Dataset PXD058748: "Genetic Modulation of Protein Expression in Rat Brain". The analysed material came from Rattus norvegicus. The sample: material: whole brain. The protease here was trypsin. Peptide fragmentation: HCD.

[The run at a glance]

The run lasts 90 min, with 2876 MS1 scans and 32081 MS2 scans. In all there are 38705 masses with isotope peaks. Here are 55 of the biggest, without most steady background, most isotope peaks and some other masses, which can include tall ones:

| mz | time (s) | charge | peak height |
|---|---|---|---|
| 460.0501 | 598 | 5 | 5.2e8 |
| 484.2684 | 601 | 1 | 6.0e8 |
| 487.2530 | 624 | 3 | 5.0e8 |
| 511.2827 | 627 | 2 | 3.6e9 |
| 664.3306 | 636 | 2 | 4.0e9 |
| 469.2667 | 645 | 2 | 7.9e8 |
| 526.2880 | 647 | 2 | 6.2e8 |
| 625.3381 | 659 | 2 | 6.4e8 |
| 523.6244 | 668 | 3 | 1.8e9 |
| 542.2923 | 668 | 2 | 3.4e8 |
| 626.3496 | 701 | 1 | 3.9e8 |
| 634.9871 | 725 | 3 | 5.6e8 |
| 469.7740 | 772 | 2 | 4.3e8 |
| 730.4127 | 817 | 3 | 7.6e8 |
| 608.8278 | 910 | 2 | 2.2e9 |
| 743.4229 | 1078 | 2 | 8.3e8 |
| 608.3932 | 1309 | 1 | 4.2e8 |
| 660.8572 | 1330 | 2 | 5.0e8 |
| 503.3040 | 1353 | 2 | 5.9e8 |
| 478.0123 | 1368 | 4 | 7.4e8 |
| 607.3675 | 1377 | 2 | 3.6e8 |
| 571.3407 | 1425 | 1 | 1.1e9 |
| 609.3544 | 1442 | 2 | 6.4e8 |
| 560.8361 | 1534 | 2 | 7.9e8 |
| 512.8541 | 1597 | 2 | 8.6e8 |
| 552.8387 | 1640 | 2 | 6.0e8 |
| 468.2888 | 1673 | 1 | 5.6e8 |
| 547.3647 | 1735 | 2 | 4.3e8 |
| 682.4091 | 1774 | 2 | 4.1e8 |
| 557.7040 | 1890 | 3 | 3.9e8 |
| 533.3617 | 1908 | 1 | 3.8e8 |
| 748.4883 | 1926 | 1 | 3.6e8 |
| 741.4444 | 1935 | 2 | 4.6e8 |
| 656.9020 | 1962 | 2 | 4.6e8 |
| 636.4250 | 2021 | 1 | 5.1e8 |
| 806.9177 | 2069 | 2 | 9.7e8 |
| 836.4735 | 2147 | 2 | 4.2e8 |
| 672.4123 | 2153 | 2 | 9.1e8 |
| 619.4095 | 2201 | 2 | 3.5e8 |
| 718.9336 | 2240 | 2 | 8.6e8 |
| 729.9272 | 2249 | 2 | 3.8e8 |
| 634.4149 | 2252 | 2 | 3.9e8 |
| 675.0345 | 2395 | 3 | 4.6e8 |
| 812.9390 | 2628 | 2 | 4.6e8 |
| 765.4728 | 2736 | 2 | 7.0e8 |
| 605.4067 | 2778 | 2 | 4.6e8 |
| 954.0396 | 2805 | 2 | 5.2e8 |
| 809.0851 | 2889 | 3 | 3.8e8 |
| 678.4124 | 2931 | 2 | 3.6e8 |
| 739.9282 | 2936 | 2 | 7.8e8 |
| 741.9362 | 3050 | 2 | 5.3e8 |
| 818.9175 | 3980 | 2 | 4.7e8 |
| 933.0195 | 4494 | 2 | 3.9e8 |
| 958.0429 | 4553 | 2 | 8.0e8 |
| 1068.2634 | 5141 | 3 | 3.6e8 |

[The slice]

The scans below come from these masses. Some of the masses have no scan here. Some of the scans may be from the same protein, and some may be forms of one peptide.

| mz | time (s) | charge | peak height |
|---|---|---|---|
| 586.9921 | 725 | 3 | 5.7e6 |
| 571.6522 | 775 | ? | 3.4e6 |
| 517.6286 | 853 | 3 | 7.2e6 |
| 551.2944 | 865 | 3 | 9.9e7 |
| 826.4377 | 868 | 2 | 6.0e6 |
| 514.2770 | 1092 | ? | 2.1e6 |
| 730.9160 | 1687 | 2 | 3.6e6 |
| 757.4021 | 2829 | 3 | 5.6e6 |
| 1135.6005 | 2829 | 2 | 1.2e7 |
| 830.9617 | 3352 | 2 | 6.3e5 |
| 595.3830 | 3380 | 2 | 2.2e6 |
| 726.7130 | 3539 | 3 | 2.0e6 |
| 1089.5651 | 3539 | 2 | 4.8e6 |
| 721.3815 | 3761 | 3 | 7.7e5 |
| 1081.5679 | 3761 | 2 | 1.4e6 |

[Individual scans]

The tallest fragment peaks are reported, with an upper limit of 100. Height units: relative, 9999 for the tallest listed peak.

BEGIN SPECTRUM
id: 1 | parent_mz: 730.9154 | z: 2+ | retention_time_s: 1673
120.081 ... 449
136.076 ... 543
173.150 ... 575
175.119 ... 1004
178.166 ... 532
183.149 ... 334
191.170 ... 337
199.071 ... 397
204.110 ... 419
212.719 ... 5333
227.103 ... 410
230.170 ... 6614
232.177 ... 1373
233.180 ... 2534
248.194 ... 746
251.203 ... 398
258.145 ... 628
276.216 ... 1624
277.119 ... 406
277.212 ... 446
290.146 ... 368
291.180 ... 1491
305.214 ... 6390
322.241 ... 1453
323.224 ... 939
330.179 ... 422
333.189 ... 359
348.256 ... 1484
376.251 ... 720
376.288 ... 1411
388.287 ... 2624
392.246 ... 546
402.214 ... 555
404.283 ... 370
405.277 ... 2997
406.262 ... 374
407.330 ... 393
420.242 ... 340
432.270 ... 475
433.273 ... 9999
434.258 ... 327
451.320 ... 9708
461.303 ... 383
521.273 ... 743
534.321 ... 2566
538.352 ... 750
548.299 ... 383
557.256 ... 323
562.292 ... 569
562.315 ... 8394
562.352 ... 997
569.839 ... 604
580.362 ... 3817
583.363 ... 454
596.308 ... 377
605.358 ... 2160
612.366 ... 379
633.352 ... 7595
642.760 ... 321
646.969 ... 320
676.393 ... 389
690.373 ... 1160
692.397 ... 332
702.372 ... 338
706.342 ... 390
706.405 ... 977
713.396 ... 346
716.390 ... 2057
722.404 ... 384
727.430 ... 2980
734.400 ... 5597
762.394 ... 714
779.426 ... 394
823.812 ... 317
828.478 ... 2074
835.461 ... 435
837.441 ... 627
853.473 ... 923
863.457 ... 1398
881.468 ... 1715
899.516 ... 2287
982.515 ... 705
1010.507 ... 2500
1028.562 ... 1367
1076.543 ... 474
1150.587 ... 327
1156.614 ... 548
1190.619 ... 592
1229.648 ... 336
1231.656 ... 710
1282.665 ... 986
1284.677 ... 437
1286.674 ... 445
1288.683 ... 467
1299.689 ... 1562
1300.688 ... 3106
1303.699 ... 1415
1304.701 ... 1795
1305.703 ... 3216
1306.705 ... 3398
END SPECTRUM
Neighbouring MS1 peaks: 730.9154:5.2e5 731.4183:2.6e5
Sequences that fit:
  (+304.21)-QEATFEK(+304.21) - 0.98
Marked peaks: F immonium = 120.081, int(FE) = 277.119, intact tag = 305.214, a1+ = 405.277, b1+ = 433.273, y1+ = 451.320, a2+ = 534.321, b2+ = 562.315, y2-H2O+ = 562.352, y2+ = 580.362, a3+ = 605.358, b3+ = 633.352, a4+ = 706.405, b4-H2O+ = 716.390, precursor-NH3++ = 722.404, y3+ = 727.430, b4+ = 734.400, y4+ = 828.478, a5+ = 853.473, b5-H2O+ = 863.457, b5+ = 881.468, y5+ = 899.516, a6+ = 982.515, b6+ = 1010.507, y6+ = 1028.562

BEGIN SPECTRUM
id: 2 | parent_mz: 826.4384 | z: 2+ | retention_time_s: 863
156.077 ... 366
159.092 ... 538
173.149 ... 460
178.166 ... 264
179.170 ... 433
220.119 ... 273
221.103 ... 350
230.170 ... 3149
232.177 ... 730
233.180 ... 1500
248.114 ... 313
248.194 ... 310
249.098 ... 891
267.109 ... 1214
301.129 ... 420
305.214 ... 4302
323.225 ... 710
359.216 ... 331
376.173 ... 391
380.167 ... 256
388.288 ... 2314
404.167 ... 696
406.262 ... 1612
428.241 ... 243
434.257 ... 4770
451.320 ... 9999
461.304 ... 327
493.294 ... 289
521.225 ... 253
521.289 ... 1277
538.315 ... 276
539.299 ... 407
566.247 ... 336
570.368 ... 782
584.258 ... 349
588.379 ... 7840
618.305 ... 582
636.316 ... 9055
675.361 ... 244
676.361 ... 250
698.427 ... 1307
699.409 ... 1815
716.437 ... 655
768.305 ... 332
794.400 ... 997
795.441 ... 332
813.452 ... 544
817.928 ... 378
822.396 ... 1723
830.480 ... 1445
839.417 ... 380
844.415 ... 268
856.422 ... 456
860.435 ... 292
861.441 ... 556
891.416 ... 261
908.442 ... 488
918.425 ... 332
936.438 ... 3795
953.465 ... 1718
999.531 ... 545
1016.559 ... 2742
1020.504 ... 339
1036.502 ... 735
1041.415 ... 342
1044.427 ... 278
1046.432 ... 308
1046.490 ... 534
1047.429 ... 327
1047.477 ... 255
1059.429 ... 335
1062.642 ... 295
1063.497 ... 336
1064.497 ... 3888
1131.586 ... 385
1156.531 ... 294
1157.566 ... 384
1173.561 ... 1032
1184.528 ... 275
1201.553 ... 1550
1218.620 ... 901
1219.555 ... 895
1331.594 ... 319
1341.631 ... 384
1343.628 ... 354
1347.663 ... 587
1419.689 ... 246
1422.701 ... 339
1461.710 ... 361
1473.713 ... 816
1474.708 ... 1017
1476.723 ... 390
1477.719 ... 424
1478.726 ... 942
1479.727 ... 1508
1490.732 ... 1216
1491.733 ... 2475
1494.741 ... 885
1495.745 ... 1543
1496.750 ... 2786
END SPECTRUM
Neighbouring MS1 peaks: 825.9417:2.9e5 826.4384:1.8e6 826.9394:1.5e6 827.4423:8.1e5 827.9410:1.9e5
Sequences that fit:
  (+304.21)-ESDWNQHK(+304.21) - 0.99
Marked peaks: W immonium = 159.092, int(WN) = 301.129, intact tag = 305.214, int(NQH) = 380.167, a1+ = 406.262, b1+ = 434.257, y1+ = 451.320, a2+ = 493.294, b2+ = 521.289, int(WNQH) = 566.247, y2-H2O+ = 570.368, y2+ = 588.379, b3-H2O+ = 618.305, b3+ = 636.316, y3-H2O+ = 698.427, y3-NH3+ = 699.409, y3+ = 716.437, a4+ = 794.400, y4-NH3+ = 813.452, precursor-NH3++ = 817.928, b4+ = 822.396, y4+ = 830.480, a5+ = 908.442, b5-H2O+ = 918.425, b5+ = 936.438, y5-NH3+ = 999.531, y5+ = 1016.559, a6+ = 1036.502, b6-H2O+ = 1046.490, b6-NH3+ = 1047.477, b6+ = 1064.497, y6+ = 1131.586, a7+ = 1173.561, b7-NH3+ = 1184.528, b7+ = 1201.553, y7+ = 1218.620

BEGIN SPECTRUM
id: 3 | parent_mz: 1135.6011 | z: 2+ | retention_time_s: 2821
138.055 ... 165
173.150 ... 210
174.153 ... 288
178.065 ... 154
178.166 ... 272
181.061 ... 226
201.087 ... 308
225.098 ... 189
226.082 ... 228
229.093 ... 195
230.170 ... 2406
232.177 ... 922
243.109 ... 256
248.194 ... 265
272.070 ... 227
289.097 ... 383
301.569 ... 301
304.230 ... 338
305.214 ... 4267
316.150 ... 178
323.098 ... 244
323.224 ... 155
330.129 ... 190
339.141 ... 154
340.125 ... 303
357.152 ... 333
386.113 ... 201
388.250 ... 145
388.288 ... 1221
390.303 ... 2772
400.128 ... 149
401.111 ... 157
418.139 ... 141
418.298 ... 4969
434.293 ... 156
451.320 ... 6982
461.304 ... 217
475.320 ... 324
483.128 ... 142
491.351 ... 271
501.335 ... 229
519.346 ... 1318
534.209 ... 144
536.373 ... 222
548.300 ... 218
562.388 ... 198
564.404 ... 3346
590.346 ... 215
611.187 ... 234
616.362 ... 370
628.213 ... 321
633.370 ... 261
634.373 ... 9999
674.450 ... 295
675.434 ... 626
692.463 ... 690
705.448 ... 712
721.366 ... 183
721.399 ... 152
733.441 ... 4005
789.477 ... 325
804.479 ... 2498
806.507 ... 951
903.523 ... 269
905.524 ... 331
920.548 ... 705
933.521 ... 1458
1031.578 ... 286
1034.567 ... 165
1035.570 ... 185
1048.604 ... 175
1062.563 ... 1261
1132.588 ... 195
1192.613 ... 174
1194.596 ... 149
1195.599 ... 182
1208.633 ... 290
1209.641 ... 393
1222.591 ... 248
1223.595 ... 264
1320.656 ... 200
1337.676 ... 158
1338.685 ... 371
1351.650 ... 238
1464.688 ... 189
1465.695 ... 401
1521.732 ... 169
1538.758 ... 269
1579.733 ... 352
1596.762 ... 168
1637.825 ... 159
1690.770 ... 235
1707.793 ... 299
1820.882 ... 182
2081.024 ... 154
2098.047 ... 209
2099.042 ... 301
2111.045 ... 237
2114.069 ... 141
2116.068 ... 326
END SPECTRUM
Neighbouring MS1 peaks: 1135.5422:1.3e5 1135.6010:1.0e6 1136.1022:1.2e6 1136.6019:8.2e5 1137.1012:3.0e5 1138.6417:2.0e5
Sequences that fit:
  (+304.21)-LTDVAEEC(+57.02)QNNQLK(+304.21) - 0.99
Marked peaks: int(AE) = 201.087, int(NN) = 229.093, int(QN) = 243.109, int(C(+57.02)Q) = 289.097, intact tag = 305.214, int(TDV) = 316.150, int(AEE) = 330.129, int(QNN) = 357.152, a1+ = 390.303, int(EC(+57.02)Q-H2O) = 400.128, int(EC(+57.02)Q) = 418.139, b1+ = 418.298, y1-NH3+ = 434.293, y1+ = 451.320, a2+ = 491.351, b2-H2O+ = 501.335, b2+ = 519.346, y2+ = 564.404, b3-H2O+ = 616.362, b3+ = 634.373, y3-H2O+ = 674.450, y3-NH3+ = 675.434, y3+ = 692.463, a4+ = 705.448, b4+ = 733.441, y4-NH3+ = 789.477, b5+ = 804.479, y4+ = 806.507, y5-NH3+ = 903.523, a6+ = 905.524, y5+ = 920.548, b6+ = 933.521, y6-NH3+ = 1031.578, a7+ = 1034.567, a7+ iso1 = 1035.570, y6+ = 1048.604, b7+ = 1062.563, a8+ = 1194.596, a8+ iso1 = 1195.599, y7+ = 1208.633, y7+ iso1 = 1209.641, b8+ = 1222.591, b8+ iso1 = 1223.595, y8-NH3+ = 1320.656, y8+ = 1337.676, b10+ = 1464.688

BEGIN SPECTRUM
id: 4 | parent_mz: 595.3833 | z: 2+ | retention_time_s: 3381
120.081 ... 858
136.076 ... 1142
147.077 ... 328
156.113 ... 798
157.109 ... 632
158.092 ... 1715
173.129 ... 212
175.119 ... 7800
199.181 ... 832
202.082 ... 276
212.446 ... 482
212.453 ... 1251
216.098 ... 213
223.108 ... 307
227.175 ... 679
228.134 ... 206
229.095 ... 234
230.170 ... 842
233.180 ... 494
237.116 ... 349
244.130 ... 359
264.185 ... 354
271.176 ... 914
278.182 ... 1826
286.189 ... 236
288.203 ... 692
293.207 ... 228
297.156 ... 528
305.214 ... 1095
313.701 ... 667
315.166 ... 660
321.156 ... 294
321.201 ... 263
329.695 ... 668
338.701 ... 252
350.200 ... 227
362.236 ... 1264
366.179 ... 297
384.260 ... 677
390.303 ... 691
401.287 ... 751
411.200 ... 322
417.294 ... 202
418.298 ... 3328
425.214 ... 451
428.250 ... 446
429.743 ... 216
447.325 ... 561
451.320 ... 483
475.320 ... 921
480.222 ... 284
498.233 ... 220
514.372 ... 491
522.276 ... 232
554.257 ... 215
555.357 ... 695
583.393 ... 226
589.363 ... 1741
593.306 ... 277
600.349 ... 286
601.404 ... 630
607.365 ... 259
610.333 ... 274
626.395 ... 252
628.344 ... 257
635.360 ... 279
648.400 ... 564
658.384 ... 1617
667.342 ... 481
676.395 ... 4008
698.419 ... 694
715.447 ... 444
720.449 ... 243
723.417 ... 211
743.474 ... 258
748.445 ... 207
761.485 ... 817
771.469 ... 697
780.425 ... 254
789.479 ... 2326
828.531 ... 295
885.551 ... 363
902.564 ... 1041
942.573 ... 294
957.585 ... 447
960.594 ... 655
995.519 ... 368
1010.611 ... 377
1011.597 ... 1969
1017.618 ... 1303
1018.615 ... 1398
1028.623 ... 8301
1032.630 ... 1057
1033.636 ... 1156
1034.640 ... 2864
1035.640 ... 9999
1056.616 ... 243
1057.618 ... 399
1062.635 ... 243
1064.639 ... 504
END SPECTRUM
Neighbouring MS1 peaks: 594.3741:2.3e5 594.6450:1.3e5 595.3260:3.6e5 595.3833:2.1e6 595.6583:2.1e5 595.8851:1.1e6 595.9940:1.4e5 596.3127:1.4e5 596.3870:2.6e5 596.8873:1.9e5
Sequences that fit:
  (+304.21)-GLNSIILR - 0.70
Marked peaks: y1-H2O+ = 157.109, y1-NH3+ = 158.092, y1+ = 175.119, y2-NH3+ = 271.176, y2+ = 288.203, int(LNS-H2O) = 297.156, intact tag = 305.214, int(LNS) = 315.166, b1+ = 362.236, y3-NH3+ = 384.260, y3+ = 401.287, int(LNSI) = 428.250, a2+ = 447.325, b2+ = 475.320, y4+ = 514.372, y5-H2O+ = 583.393, b3+ = 589.363, y5+ = 601.404, a4+ = 648.400, b4-H2O+ = 658.384, b4+ = 676.395, y6-NH3+ = 698.419, y6+ = 715.447, a5+ = 761.485, b5-H2O+ = 771.469, b5+ = 789.479, y7+ = 828.531, b6+ = 902.564

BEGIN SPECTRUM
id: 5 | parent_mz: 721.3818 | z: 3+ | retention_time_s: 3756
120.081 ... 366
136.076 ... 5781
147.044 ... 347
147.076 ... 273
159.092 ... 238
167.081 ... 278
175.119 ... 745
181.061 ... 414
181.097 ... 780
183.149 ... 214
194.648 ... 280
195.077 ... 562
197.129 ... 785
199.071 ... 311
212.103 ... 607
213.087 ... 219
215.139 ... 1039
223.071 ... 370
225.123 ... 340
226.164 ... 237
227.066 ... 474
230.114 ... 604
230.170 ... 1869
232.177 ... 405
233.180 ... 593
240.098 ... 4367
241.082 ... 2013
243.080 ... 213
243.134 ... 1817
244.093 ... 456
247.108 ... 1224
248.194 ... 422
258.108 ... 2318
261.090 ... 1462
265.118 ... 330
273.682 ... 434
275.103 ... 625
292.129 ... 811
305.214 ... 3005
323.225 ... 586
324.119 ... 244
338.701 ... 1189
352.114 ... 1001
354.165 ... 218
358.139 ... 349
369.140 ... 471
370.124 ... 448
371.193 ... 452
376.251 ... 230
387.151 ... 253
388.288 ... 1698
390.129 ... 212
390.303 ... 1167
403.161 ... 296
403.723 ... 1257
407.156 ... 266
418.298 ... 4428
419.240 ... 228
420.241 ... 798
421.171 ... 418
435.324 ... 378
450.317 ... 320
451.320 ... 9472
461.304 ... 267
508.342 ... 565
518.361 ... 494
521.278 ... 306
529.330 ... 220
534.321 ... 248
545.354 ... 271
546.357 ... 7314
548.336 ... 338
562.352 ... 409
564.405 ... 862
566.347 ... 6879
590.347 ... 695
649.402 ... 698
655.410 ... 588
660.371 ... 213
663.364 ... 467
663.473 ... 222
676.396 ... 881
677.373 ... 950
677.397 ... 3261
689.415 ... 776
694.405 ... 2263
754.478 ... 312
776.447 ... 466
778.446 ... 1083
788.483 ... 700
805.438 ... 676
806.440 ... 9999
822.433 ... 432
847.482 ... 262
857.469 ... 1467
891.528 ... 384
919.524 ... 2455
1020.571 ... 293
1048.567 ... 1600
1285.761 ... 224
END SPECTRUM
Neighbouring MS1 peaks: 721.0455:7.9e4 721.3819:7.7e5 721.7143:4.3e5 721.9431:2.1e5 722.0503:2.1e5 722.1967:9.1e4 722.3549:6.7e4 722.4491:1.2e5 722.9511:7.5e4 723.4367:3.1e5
Sequences that fit:
  (+304.21)-LQMELEQEYQDK(+304.21) - 0.99
Marked peaks: Y immonium = 136.076, int(EL-CO) = 215.139, int(EL-H2O) = 225.123, y1++ = 226.164, int(EQ-CO) = 230.114, int(EQ-H2O) = 240.098, int(ME-H2O) = 243.080, int(EL) = 243.134, int(QD) = 244.093, int(EQ) = 258.108, int(ME) = 261.090, int(YQ) = 292.129, intact tag = 305.214, y3-H2O++ = 338.701, int(EQE-H2O) = 369.140, int(LEQ) = 371.193, int(EQE) = 387.151, a1+ = 390.303, int(QEY-H2O) = 403.161, int(YQD) = 407.156, b1+ = 418.298, int(QEY) = 421.171, y1+ = 451.320, a2+ = 518.361, b2-NH3+ = 529.330, b2+ = 546.357, y2-H2O+ = 548.336, y2+ = 566.347, a3+ = 649.402, b3-NH3+ = 660.371, y3-H2O+ = 676.396, y3-NH3+ = 677.373, b3+ = 677.397, y3+ = 694.405, a4+ = 778.446, b4+ = 806.440, y4+ = 857.469, a5+ = 891.528, b5+ = 919.524, a6+ = 1020.571, b6+ = 1048.567
Probable co-eluting peptide: (+304.21)-DGLVVFGK(+304.21) (2+, m/z 721.95): y2+ = 508.342, b3+ = 590.347, y3+ = 655.410, b4+ = 689.415, y4+ = 754.478, b5+ = 788.483

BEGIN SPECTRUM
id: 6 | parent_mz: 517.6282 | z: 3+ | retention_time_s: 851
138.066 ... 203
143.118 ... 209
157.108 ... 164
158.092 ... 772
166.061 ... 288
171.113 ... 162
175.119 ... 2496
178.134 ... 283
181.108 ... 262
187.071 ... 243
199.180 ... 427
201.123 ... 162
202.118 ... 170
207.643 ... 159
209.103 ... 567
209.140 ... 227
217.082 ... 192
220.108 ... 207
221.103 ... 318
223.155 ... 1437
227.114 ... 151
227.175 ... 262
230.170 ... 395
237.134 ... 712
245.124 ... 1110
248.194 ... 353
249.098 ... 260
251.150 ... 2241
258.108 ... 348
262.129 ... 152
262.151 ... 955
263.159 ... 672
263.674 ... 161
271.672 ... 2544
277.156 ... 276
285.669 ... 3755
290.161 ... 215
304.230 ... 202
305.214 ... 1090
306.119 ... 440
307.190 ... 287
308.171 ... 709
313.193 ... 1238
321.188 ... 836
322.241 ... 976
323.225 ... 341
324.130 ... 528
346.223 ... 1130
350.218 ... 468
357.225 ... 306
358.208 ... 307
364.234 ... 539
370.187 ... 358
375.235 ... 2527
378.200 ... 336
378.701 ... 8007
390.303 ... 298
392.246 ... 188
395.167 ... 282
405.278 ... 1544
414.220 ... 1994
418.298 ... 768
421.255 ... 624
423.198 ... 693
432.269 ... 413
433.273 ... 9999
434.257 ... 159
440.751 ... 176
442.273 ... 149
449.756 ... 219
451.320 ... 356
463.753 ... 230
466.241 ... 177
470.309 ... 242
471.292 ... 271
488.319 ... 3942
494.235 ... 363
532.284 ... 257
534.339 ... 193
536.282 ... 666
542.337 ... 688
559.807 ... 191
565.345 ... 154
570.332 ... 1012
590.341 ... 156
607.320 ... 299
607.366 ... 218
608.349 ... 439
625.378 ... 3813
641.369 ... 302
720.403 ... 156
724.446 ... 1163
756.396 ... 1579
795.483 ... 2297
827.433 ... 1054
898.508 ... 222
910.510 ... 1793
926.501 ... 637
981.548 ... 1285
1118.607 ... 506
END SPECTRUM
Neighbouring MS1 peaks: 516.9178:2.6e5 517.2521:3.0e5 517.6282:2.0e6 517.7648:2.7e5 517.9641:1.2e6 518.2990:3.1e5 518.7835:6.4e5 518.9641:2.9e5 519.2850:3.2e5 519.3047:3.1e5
Sequences that fit:
  (+304.21)-QHADAVHLISR - 0.99
Marked peaks: int(AV-CO) = 143.118, y1-H2O+ = 157.108, y1-NH3+ = 158.092, int(AV) = 171.113, y1+ = 175.119, int(HA-CO) = 181.108, int(AD) = 187.071, int(LI-CO) = 199.180, int(IS) = 201.123, int(HA) = 209.103, int(VH-CO) = 209.140, int(HL-CO) = 223.155, int(LI) = 227.175, int(VH) = 237.134, y2-NH3+ = 245.124, int(HL) = 251.150, int(ADA) = 258.108, y2+ = 262.151, b2-NH3++ = 277.156, b2++ = 285.669, intact tag = 305.214, int(AVH) = 308.171, y5++ = 313.193, b3++ = 321.188, int(HAD) = 324.130, int(VHL) = 350.218, y3-H2O+ = 357.225, y3-NH3+ = 358.208, int(HLI) = 364.234, b4-NH3++ = 370.187, y3+ = 375.235, b4++ = 378.701, int(HADA) = 395.167, a1+ = 405.278, b5++ = 414.220, int(AVHL) = 421.255, int(DAVH) = 423.198, b1+ = 433.273, b6++ = 463.753, y4-H2O+ = 470.309, y4-NH3+ = 471.292, y4+ = 488.319, b7++ = 532.284, a2+ = 542.337, y10++ = 559.807, b2+ = 570.332, y5-H2O+ = 607.366, y5-NH3+ = 608.349, y5+ = 625.378, b3+ = 641.369, y6+ = 724.446, b4+ = 756.396, y7+ = 795.483, b5+ = 827.433, a6+ = 898.508, y8+ = 910.510, b6+ = 926.501, y9+ = 981.548, y10+ = 1118.607

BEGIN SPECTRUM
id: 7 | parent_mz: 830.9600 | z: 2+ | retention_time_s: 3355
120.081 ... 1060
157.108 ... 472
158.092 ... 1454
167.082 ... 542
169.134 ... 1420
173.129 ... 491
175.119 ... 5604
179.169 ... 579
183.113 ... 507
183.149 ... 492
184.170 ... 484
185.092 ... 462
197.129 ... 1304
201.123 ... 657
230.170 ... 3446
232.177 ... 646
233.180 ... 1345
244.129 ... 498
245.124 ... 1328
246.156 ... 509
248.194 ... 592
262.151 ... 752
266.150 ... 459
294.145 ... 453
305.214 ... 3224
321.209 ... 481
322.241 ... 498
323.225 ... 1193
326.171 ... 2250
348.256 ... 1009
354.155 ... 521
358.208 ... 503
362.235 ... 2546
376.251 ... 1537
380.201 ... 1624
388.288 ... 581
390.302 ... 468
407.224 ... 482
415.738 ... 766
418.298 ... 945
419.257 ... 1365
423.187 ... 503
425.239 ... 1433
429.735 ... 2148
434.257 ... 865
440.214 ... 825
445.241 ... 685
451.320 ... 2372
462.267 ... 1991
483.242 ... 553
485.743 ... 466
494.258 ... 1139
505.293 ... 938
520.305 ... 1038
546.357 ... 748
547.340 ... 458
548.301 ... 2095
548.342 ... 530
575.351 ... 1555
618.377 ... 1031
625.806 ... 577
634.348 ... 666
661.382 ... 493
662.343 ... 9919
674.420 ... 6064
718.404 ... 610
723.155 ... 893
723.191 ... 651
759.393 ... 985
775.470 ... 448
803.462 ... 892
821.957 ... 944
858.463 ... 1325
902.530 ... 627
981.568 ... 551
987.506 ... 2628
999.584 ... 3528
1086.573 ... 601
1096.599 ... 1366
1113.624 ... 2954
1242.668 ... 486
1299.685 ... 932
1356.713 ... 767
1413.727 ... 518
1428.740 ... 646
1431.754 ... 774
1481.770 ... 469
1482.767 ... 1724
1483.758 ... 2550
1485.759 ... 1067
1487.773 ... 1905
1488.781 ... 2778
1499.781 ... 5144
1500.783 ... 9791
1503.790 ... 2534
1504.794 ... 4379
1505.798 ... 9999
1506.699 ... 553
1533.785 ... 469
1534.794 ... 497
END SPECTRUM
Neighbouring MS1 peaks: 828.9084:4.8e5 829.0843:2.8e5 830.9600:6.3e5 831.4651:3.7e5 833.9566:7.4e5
Sequences that fit:
  (+304.21)-GGENPVEVISLSR - 0.99
Marked peaks: y1-H2O+ = 157.108, y1-NH3+ = 158.092, y1+ = 175.119, y2-NH3+ = 245.124, y2+ = 262.151, intact tag = 305.214, int(PVE) = 326.171, y3-NH3+ = 358.208, b1+ = 362.235, b2+ = 419.257, int(PVEV) = 425.239, int(ENPV) = 440.214, y4-NH3+ = 445.241, y4+ = 462.267, a3+ = 520.305, b3+ = 548.301, y5+ = 575.351, a4+ = 634.348, b4+ = 662.343, y6+ = 674.420, b5+ = 759.393, y7+ = 803.462, precursor-H2O++ = 821.957, b6+ = 858.463, y8+ = 902.530, y9-H2O+ = 981.568, b7+ = 987.506, y9+ = 999.584, b8+ = 1086.573, y10-NH3+ = 1096.599, y10+ = 1113.624, y11+ = 1242.668, y12+ = 1299.685

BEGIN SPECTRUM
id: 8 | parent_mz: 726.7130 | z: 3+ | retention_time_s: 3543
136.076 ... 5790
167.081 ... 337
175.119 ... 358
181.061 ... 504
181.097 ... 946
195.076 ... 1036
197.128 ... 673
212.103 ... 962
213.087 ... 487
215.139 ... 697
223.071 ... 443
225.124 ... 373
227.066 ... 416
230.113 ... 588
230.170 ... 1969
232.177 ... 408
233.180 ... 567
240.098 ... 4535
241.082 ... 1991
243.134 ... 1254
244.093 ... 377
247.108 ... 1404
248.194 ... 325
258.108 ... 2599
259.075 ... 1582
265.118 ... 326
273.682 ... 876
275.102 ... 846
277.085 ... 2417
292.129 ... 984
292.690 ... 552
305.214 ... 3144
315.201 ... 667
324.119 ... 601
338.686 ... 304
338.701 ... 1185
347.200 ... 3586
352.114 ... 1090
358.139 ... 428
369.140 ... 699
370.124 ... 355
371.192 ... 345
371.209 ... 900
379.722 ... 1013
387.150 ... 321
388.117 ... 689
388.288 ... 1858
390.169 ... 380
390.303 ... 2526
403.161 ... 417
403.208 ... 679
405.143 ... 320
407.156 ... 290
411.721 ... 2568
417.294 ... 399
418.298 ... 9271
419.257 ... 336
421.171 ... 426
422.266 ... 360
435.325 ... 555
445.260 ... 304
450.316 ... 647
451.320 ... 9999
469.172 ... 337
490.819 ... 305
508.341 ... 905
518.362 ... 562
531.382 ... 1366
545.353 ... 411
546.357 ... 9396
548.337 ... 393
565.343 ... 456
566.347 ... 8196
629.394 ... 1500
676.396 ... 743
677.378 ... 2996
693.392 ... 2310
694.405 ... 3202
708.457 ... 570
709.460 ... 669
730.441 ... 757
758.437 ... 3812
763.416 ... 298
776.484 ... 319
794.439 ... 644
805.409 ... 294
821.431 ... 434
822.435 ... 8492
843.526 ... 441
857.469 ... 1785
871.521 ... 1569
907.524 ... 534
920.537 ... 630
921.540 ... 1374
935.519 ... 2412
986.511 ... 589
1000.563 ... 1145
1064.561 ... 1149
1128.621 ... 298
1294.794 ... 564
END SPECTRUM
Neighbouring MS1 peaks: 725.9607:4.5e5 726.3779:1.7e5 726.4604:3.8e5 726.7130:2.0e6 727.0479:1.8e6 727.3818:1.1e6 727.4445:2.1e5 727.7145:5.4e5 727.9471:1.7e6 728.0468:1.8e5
Compared with scan 5, the neutral mass is about 15.99 Da heavier. Shared peaks include that scan's b1+, b2+, y1+, y2+, y3+ and y4+. Moved by the same mass: that scan's b3+ to 693.392, b4+ to 822.435, b5+ to 935.519, b6+ to 1064.561.
Sequences that fit:
  (+304.21)-LQM(+15.99)ELEQEYQDK(+304.21) - 0.99
Marked peaks: Y immonium = 136.076, int(EL-CO) = 215.139, int(EL-H2O) = 225.124, int(EQ-CO) = 230.113, int(EQ-H2O) = 240.098, int(EL) = 243.134, int(QD) = 244.093, int(EQ) = 258.108, int(M(+15.99)E-H2O) = 259.075, int(M(+15.99)E) = 277.085, int(YQ) = 292.129, intact tag = 305.214, y3-H2O++ = 338.701, int(EQE-H2O) = 369.140, int(LEQ) = 371.192, int(EQE) = 387.150, int(M(+15.99)EL) = 390.169, a1+ = 390.303, int(QEY-H2O) = 403.161, int(QM(+15.99)E) = 405.143, int(YQD) = 407.156, b1+ = 418.298, int(QEY) = 421.171, y1+ = 451.320, a2+ = 518.362, b2+ = 546.357, y2-H2O+ = 548.337, y2+ = 566.347, b3-CH4SO+ = 629.394, y3-H2O+ = 676.396, y3-NH3+ = 677.378, b3+ = 693.392, y3+ = 694.405, b4-CH4SO+ = 758.437, a4+ = 794.439, b4-NH3+ = 805.409, b4+ = 822.435, y4+ = 857.469, b5-CH4SO+ = 871.521, a5+ = 907.524, b5+ = 935.519, y5+ = 986.511, b6-CH4SO+ = 1000.563, b6+ = 1064.561, b7-CH4SO+ = 1128.621

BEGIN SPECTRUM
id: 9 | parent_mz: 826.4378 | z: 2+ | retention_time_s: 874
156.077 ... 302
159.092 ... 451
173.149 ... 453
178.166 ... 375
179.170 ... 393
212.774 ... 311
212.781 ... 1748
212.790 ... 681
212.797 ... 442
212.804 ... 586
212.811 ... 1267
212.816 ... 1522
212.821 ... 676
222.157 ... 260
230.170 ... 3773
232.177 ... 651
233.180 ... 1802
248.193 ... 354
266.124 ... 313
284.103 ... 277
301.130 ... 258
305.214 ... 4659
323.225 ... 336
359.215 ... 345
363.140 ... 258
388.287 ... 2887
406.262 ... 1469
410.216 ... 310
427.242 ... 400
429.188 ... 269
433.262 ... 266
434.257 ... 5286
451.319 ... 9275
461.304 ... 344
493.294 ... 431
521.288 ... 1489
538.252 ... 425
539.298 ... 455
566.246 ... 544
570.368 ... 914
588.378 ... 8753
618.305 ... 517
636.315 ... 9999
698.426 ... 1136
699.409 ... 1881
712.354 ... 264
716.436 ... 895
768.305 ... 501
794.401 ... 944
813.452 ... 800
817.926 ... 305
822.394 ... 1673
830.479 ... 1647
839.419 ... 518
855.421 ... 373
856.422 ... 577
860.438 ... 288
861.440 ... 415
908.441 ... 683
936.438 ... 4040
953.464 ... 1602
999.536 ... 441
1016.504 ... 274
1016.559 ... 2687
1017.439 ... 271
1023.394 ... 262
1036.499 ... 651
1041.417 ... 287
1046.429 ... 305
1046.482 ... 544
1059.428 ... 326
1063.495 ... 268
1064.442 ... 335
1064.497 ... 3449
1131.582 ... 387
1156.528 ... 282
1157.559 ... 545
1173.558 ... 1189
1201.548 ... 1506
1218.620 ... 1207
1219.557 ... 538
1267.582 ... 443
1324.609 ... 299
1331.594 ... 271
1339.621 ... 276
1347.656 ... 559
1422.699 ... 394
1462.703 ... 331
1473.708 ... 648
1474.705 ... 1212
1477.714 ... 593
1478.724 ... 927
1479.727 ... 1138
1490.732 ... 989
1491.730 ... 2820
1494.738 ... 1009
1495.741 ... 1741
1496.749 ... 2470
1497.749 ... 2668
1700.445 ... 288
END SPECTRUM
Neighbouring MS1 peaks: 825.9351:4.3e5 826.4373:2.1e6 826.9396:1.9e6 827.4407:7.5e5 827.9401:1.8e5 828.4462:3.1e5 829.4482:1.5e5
Same precursor as scan 2 and at about the same time. Shared peaks include scan 2's b7+, y1+, y2+, y3+, y4+, y5+, y6+ and y7+.
Sequences that fit:
  (+304.21)-ESDWNQHK(+304.21) - 0.99
Marked peaks: W immonium = 159.092, int(QH) = 266.124, int(WN) = 301.130, intact tag = 305.214, a1+ = 406.262, int(WNQ) = 429.188, b1+ = 434.257, y1+ = 451.319, a2+ = 493.294, b2+ = 521.288, int(WNQH) = 566.246, y2-H2O+ = 570.368, y2+ = 588.378, b3-H2O+ = 618.305, b3+ = 636.315, y3-H2O+ = 698.426, y3-NH3+ = 699.409, y3+ = 716.436, a4+ = 794.401, y4-NH3+ = 813.452, precursor-NH3++ = 817.926, b4+ = 822.394, y4+ = 830.479, a5+ = 908.441, b5+ = 936.438, y5-NH3+ = 999.536, y5+ = 1016.559, a6+ = 1036.499, b6-H2O+ = 1046.482, b6+ = 1064.497, y6+ = 1131.582, a7+ = 1173.558, b7+ = 1201.548, y7+ = 1218.620

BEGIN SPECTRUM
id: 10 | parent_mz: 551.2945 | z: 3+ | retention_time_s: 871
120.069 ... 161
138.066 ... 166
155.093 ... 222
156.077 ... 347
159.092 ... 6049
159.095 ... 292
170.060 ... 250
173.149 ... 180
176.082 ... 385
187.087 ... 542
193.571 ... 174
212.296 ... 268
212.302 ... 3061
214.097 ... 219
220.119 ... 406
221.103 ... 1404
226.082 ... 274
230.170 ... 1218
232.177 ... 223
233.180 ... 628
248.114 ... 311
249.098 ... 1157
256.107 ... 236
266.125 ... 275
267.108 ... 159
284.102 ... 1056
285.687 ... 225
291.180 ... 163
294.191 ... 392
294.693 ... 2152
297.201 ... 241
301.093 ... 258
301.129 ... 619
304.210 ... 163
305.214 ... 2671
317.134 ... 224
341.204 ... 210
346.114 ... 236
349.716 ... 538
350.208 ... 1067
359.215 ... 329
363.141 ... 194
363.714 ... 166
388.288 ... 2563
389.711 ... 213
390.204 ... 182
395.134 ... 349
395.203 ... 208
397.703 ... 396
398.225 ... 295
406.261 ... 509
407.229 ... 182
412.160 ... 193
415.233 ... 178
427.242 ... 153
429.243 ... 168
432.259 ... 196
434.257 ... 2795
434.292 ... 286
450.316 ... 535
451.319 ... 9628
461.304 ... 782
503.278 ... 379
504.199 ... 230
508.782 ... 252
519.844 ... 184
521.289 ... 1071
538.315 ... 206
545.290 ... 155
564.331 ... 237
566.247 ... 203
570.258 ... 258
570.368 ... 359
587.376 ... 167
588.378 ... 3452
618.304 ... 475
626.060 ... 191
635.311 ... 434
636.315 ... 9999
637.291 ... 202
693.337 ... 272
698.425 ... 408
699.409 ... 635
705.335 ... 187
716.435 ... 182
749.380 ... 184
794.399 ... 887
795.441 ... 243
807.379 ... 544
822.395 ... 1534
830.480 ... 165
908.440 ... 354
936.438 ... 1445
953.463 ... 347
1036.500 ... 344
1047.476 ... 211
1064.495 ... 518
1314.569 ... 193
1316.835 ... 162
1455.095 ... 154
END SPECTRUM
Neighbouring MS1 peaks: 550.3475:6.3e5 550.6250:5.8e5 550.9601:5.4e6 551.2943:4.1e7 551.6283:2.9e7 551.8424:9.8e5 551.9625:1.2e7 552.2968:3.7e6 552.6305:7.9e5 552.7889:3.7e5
Same neutral mass as scan 2, at another charge and at about the same time. Recurring here: scan 2's b3+, b4+, b5+, b6+, y1+, y2+, y3+ and y4+.
Sequences that fit:
  (+304.21)-ESDWNQHK(+304.21) - 0.99
Marked peaks: W immonium = 159.092, int(QH) = 266.125, y2++ = 294.693, int(WN) = 301.129, intact tag = 305.214, y3-NH3++ = 350.208, a1+ = 406.261, y4-NH3++ = 407.229, b1+ = 434.257, y1-NH3+ = 434.292, y1+ = 451.319, b2-H2O+ = 503.278, y5++ = 508.782, b2+ = 521.289, precursor-H2O+++ = 545.290, int(WNQH) = 566.247, y2-H2O+ = 570.368, y2+ = 588.378, b3-H2O+ = 618.304, b3+ = 636.315, y3-H2O+ = 698.425, y3-NH3+ = 699.409, y3+ = 716.435, a4+ = 794.399, b4+ = 822.395, y4+ = 830.480, a5+ = 908.440, b5+ = 936.438, a6+ = 1036.500, b6-NH3+ = 1047.476, b6+ = 1064.495

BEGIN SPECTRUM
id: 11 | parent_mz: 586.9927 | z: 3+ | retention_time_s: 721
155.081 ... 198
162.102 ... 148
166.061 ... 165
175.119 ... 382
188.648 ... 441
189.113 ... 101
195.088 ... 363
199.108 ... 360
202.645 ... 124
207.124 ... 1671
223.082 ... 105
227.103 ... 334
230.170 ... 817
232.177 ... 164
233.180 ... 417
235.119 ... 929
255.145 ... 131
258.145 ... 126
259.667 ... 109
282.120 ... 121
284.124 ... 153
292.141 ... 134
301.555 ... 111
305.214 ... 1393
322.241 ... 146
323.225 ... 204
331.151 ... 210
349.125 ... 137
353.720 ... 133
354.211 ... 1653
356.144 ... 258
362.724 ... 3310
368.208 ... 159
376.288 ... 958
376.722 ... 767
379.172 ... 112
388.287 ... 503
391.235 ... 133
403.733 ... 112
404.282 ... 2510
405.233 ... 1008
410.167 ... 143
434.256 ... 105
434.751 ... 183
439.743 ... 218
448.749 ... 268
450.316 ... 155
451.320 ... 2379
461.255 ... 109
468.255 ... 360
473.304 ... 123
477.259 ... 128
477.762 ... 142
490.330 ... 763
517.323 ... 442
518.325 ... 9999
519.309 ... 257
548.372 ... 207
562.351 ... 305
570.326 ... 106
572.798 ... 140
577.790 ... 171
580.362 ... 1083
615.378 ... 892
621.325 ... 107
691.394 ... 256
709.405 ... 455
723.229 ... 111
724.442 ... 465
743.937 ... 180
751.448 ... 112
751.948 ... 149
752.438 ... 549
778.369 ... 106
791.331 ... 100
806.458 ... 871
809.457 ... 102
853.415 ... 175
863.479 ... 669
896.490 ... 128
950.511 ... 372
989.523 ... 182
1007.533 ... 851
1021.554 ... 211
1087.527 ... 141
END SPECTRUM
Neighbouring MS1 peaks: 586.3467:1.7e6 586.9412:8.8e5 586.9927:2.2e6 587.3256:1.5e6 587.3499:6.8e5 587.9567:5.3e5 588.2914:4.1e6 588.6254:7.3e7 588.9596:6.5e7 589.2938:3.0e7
Sequences that fit:
  (+304.21)-VNPHGSGPEEK(+304.21) - 0.99
Marked peaks: int(GP) = 155.081, int(HG) = 195.088, int(PE-CO) = 199.108, int(PH-CO) = 207.124, int(PE) = 227.103, int(PH) = 235.119, int(HGS) = 282.120, int(GPE) = 284.124, int(PHG) = 292.141, intact tag = 305.214, int(PEE) = 356.144, b4-NH3++ = 368.208, a1+ = 376.288, b4++ = 376.722, int(PHGS) = 379.172, y4++ = 403.733, b1+ = 404.282, b5++ = 405.233, b6-H2O++ = 439.743, b6++ = 448.749, y1+ = 451.320, b7-H2O++ = 468.255, b7++ = 477.259, b7++ iso1 = 477.762, a2+ = 490.330, b2+ = 518.325, y2-H2O+ = 562.351, y8++ = 572.798, y2+ = 580.362, b3+ = 615.378, y9++ = 621.325, y3-H2O+ = 691.394, y3+ = 709.405, a4+ = 724.442, b4+ = 752.438, y4+ = 806.458, b5+ = 809.457, y5+ = 863.479, b6+ = 896.490, y6+ = 950.511, y7-H2O+ = 989.523, y7+ = 1007.533

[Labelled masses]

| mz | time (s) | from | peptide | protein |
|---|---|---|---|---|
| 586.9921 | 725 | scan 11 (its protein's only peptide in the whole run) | (+304.21)-VNPHGSGPEEK(+304.21) | Gpc1 (rests on one peptide) |
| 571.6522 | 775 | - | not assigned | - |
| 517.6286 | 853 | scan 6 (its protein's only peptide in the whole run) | (+304.21)-QHADAVHLISR | Adam23 (rests on one peptide) |
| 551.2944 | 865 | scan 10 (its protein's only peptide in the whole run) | (+304.21)-ESDWNQHK(+304.21) | Bin1 (rests on one peptide) |
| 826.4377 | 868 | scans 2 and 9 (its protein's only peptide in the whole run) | (+304.21)-ESDWNQHK(+304.21) | Bin1 (rests on one peptide) |
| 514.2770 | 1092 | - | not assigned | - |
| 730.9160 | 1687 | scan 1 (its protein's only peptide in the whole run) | (+304.21)-QEATFEK(+304.21) | Tapbpl (rests on one peptide) |
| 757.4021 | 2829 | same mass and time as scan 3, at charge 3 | (+304.21)-LTDVAEEC(+57.02)QNNQLK(+304.21) | Plcb1 |
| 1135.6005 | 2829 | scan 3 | (+304.21)-LTDVAEEC(+57.02)QNNQLK(+304.21) | Plcb1 |
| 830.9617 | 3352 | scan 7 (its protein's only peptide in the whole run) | (+304.21)-GGENPVEVISLSR | Igsf3 (rests on one peptide) |
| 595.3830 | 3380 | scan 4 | (+304.21)-GLNSIILR (uncertain) | - |
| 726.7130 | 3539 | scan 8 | (+304.21)-LQM(+15.99)ELEQEYQDK(+304.21) | Plcb1 |
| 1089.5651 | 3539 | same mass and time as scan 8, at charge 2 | (+304.21)-LQM(+15.99)ELEQEYQDK(+304.21) | Plcb1 |
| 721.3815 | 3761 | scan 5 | (+304.21)-LQMELEQEYQDK(+304.21) | Plcb1 |
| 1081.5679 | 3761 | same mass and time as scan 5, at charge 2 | (+304.21)-LQMELEQEYQDK(+304.21) | Plcb1 |

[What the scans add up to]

- Scans 3, 5 and 8: 2 peptides of 1-phosphatidylinositol 4,5-bisphosphate phosphodiesterase beta-1 (Plcb1, P10687). These scans cover residues 1042-1055 and 1142-1153 of its 1216 residues.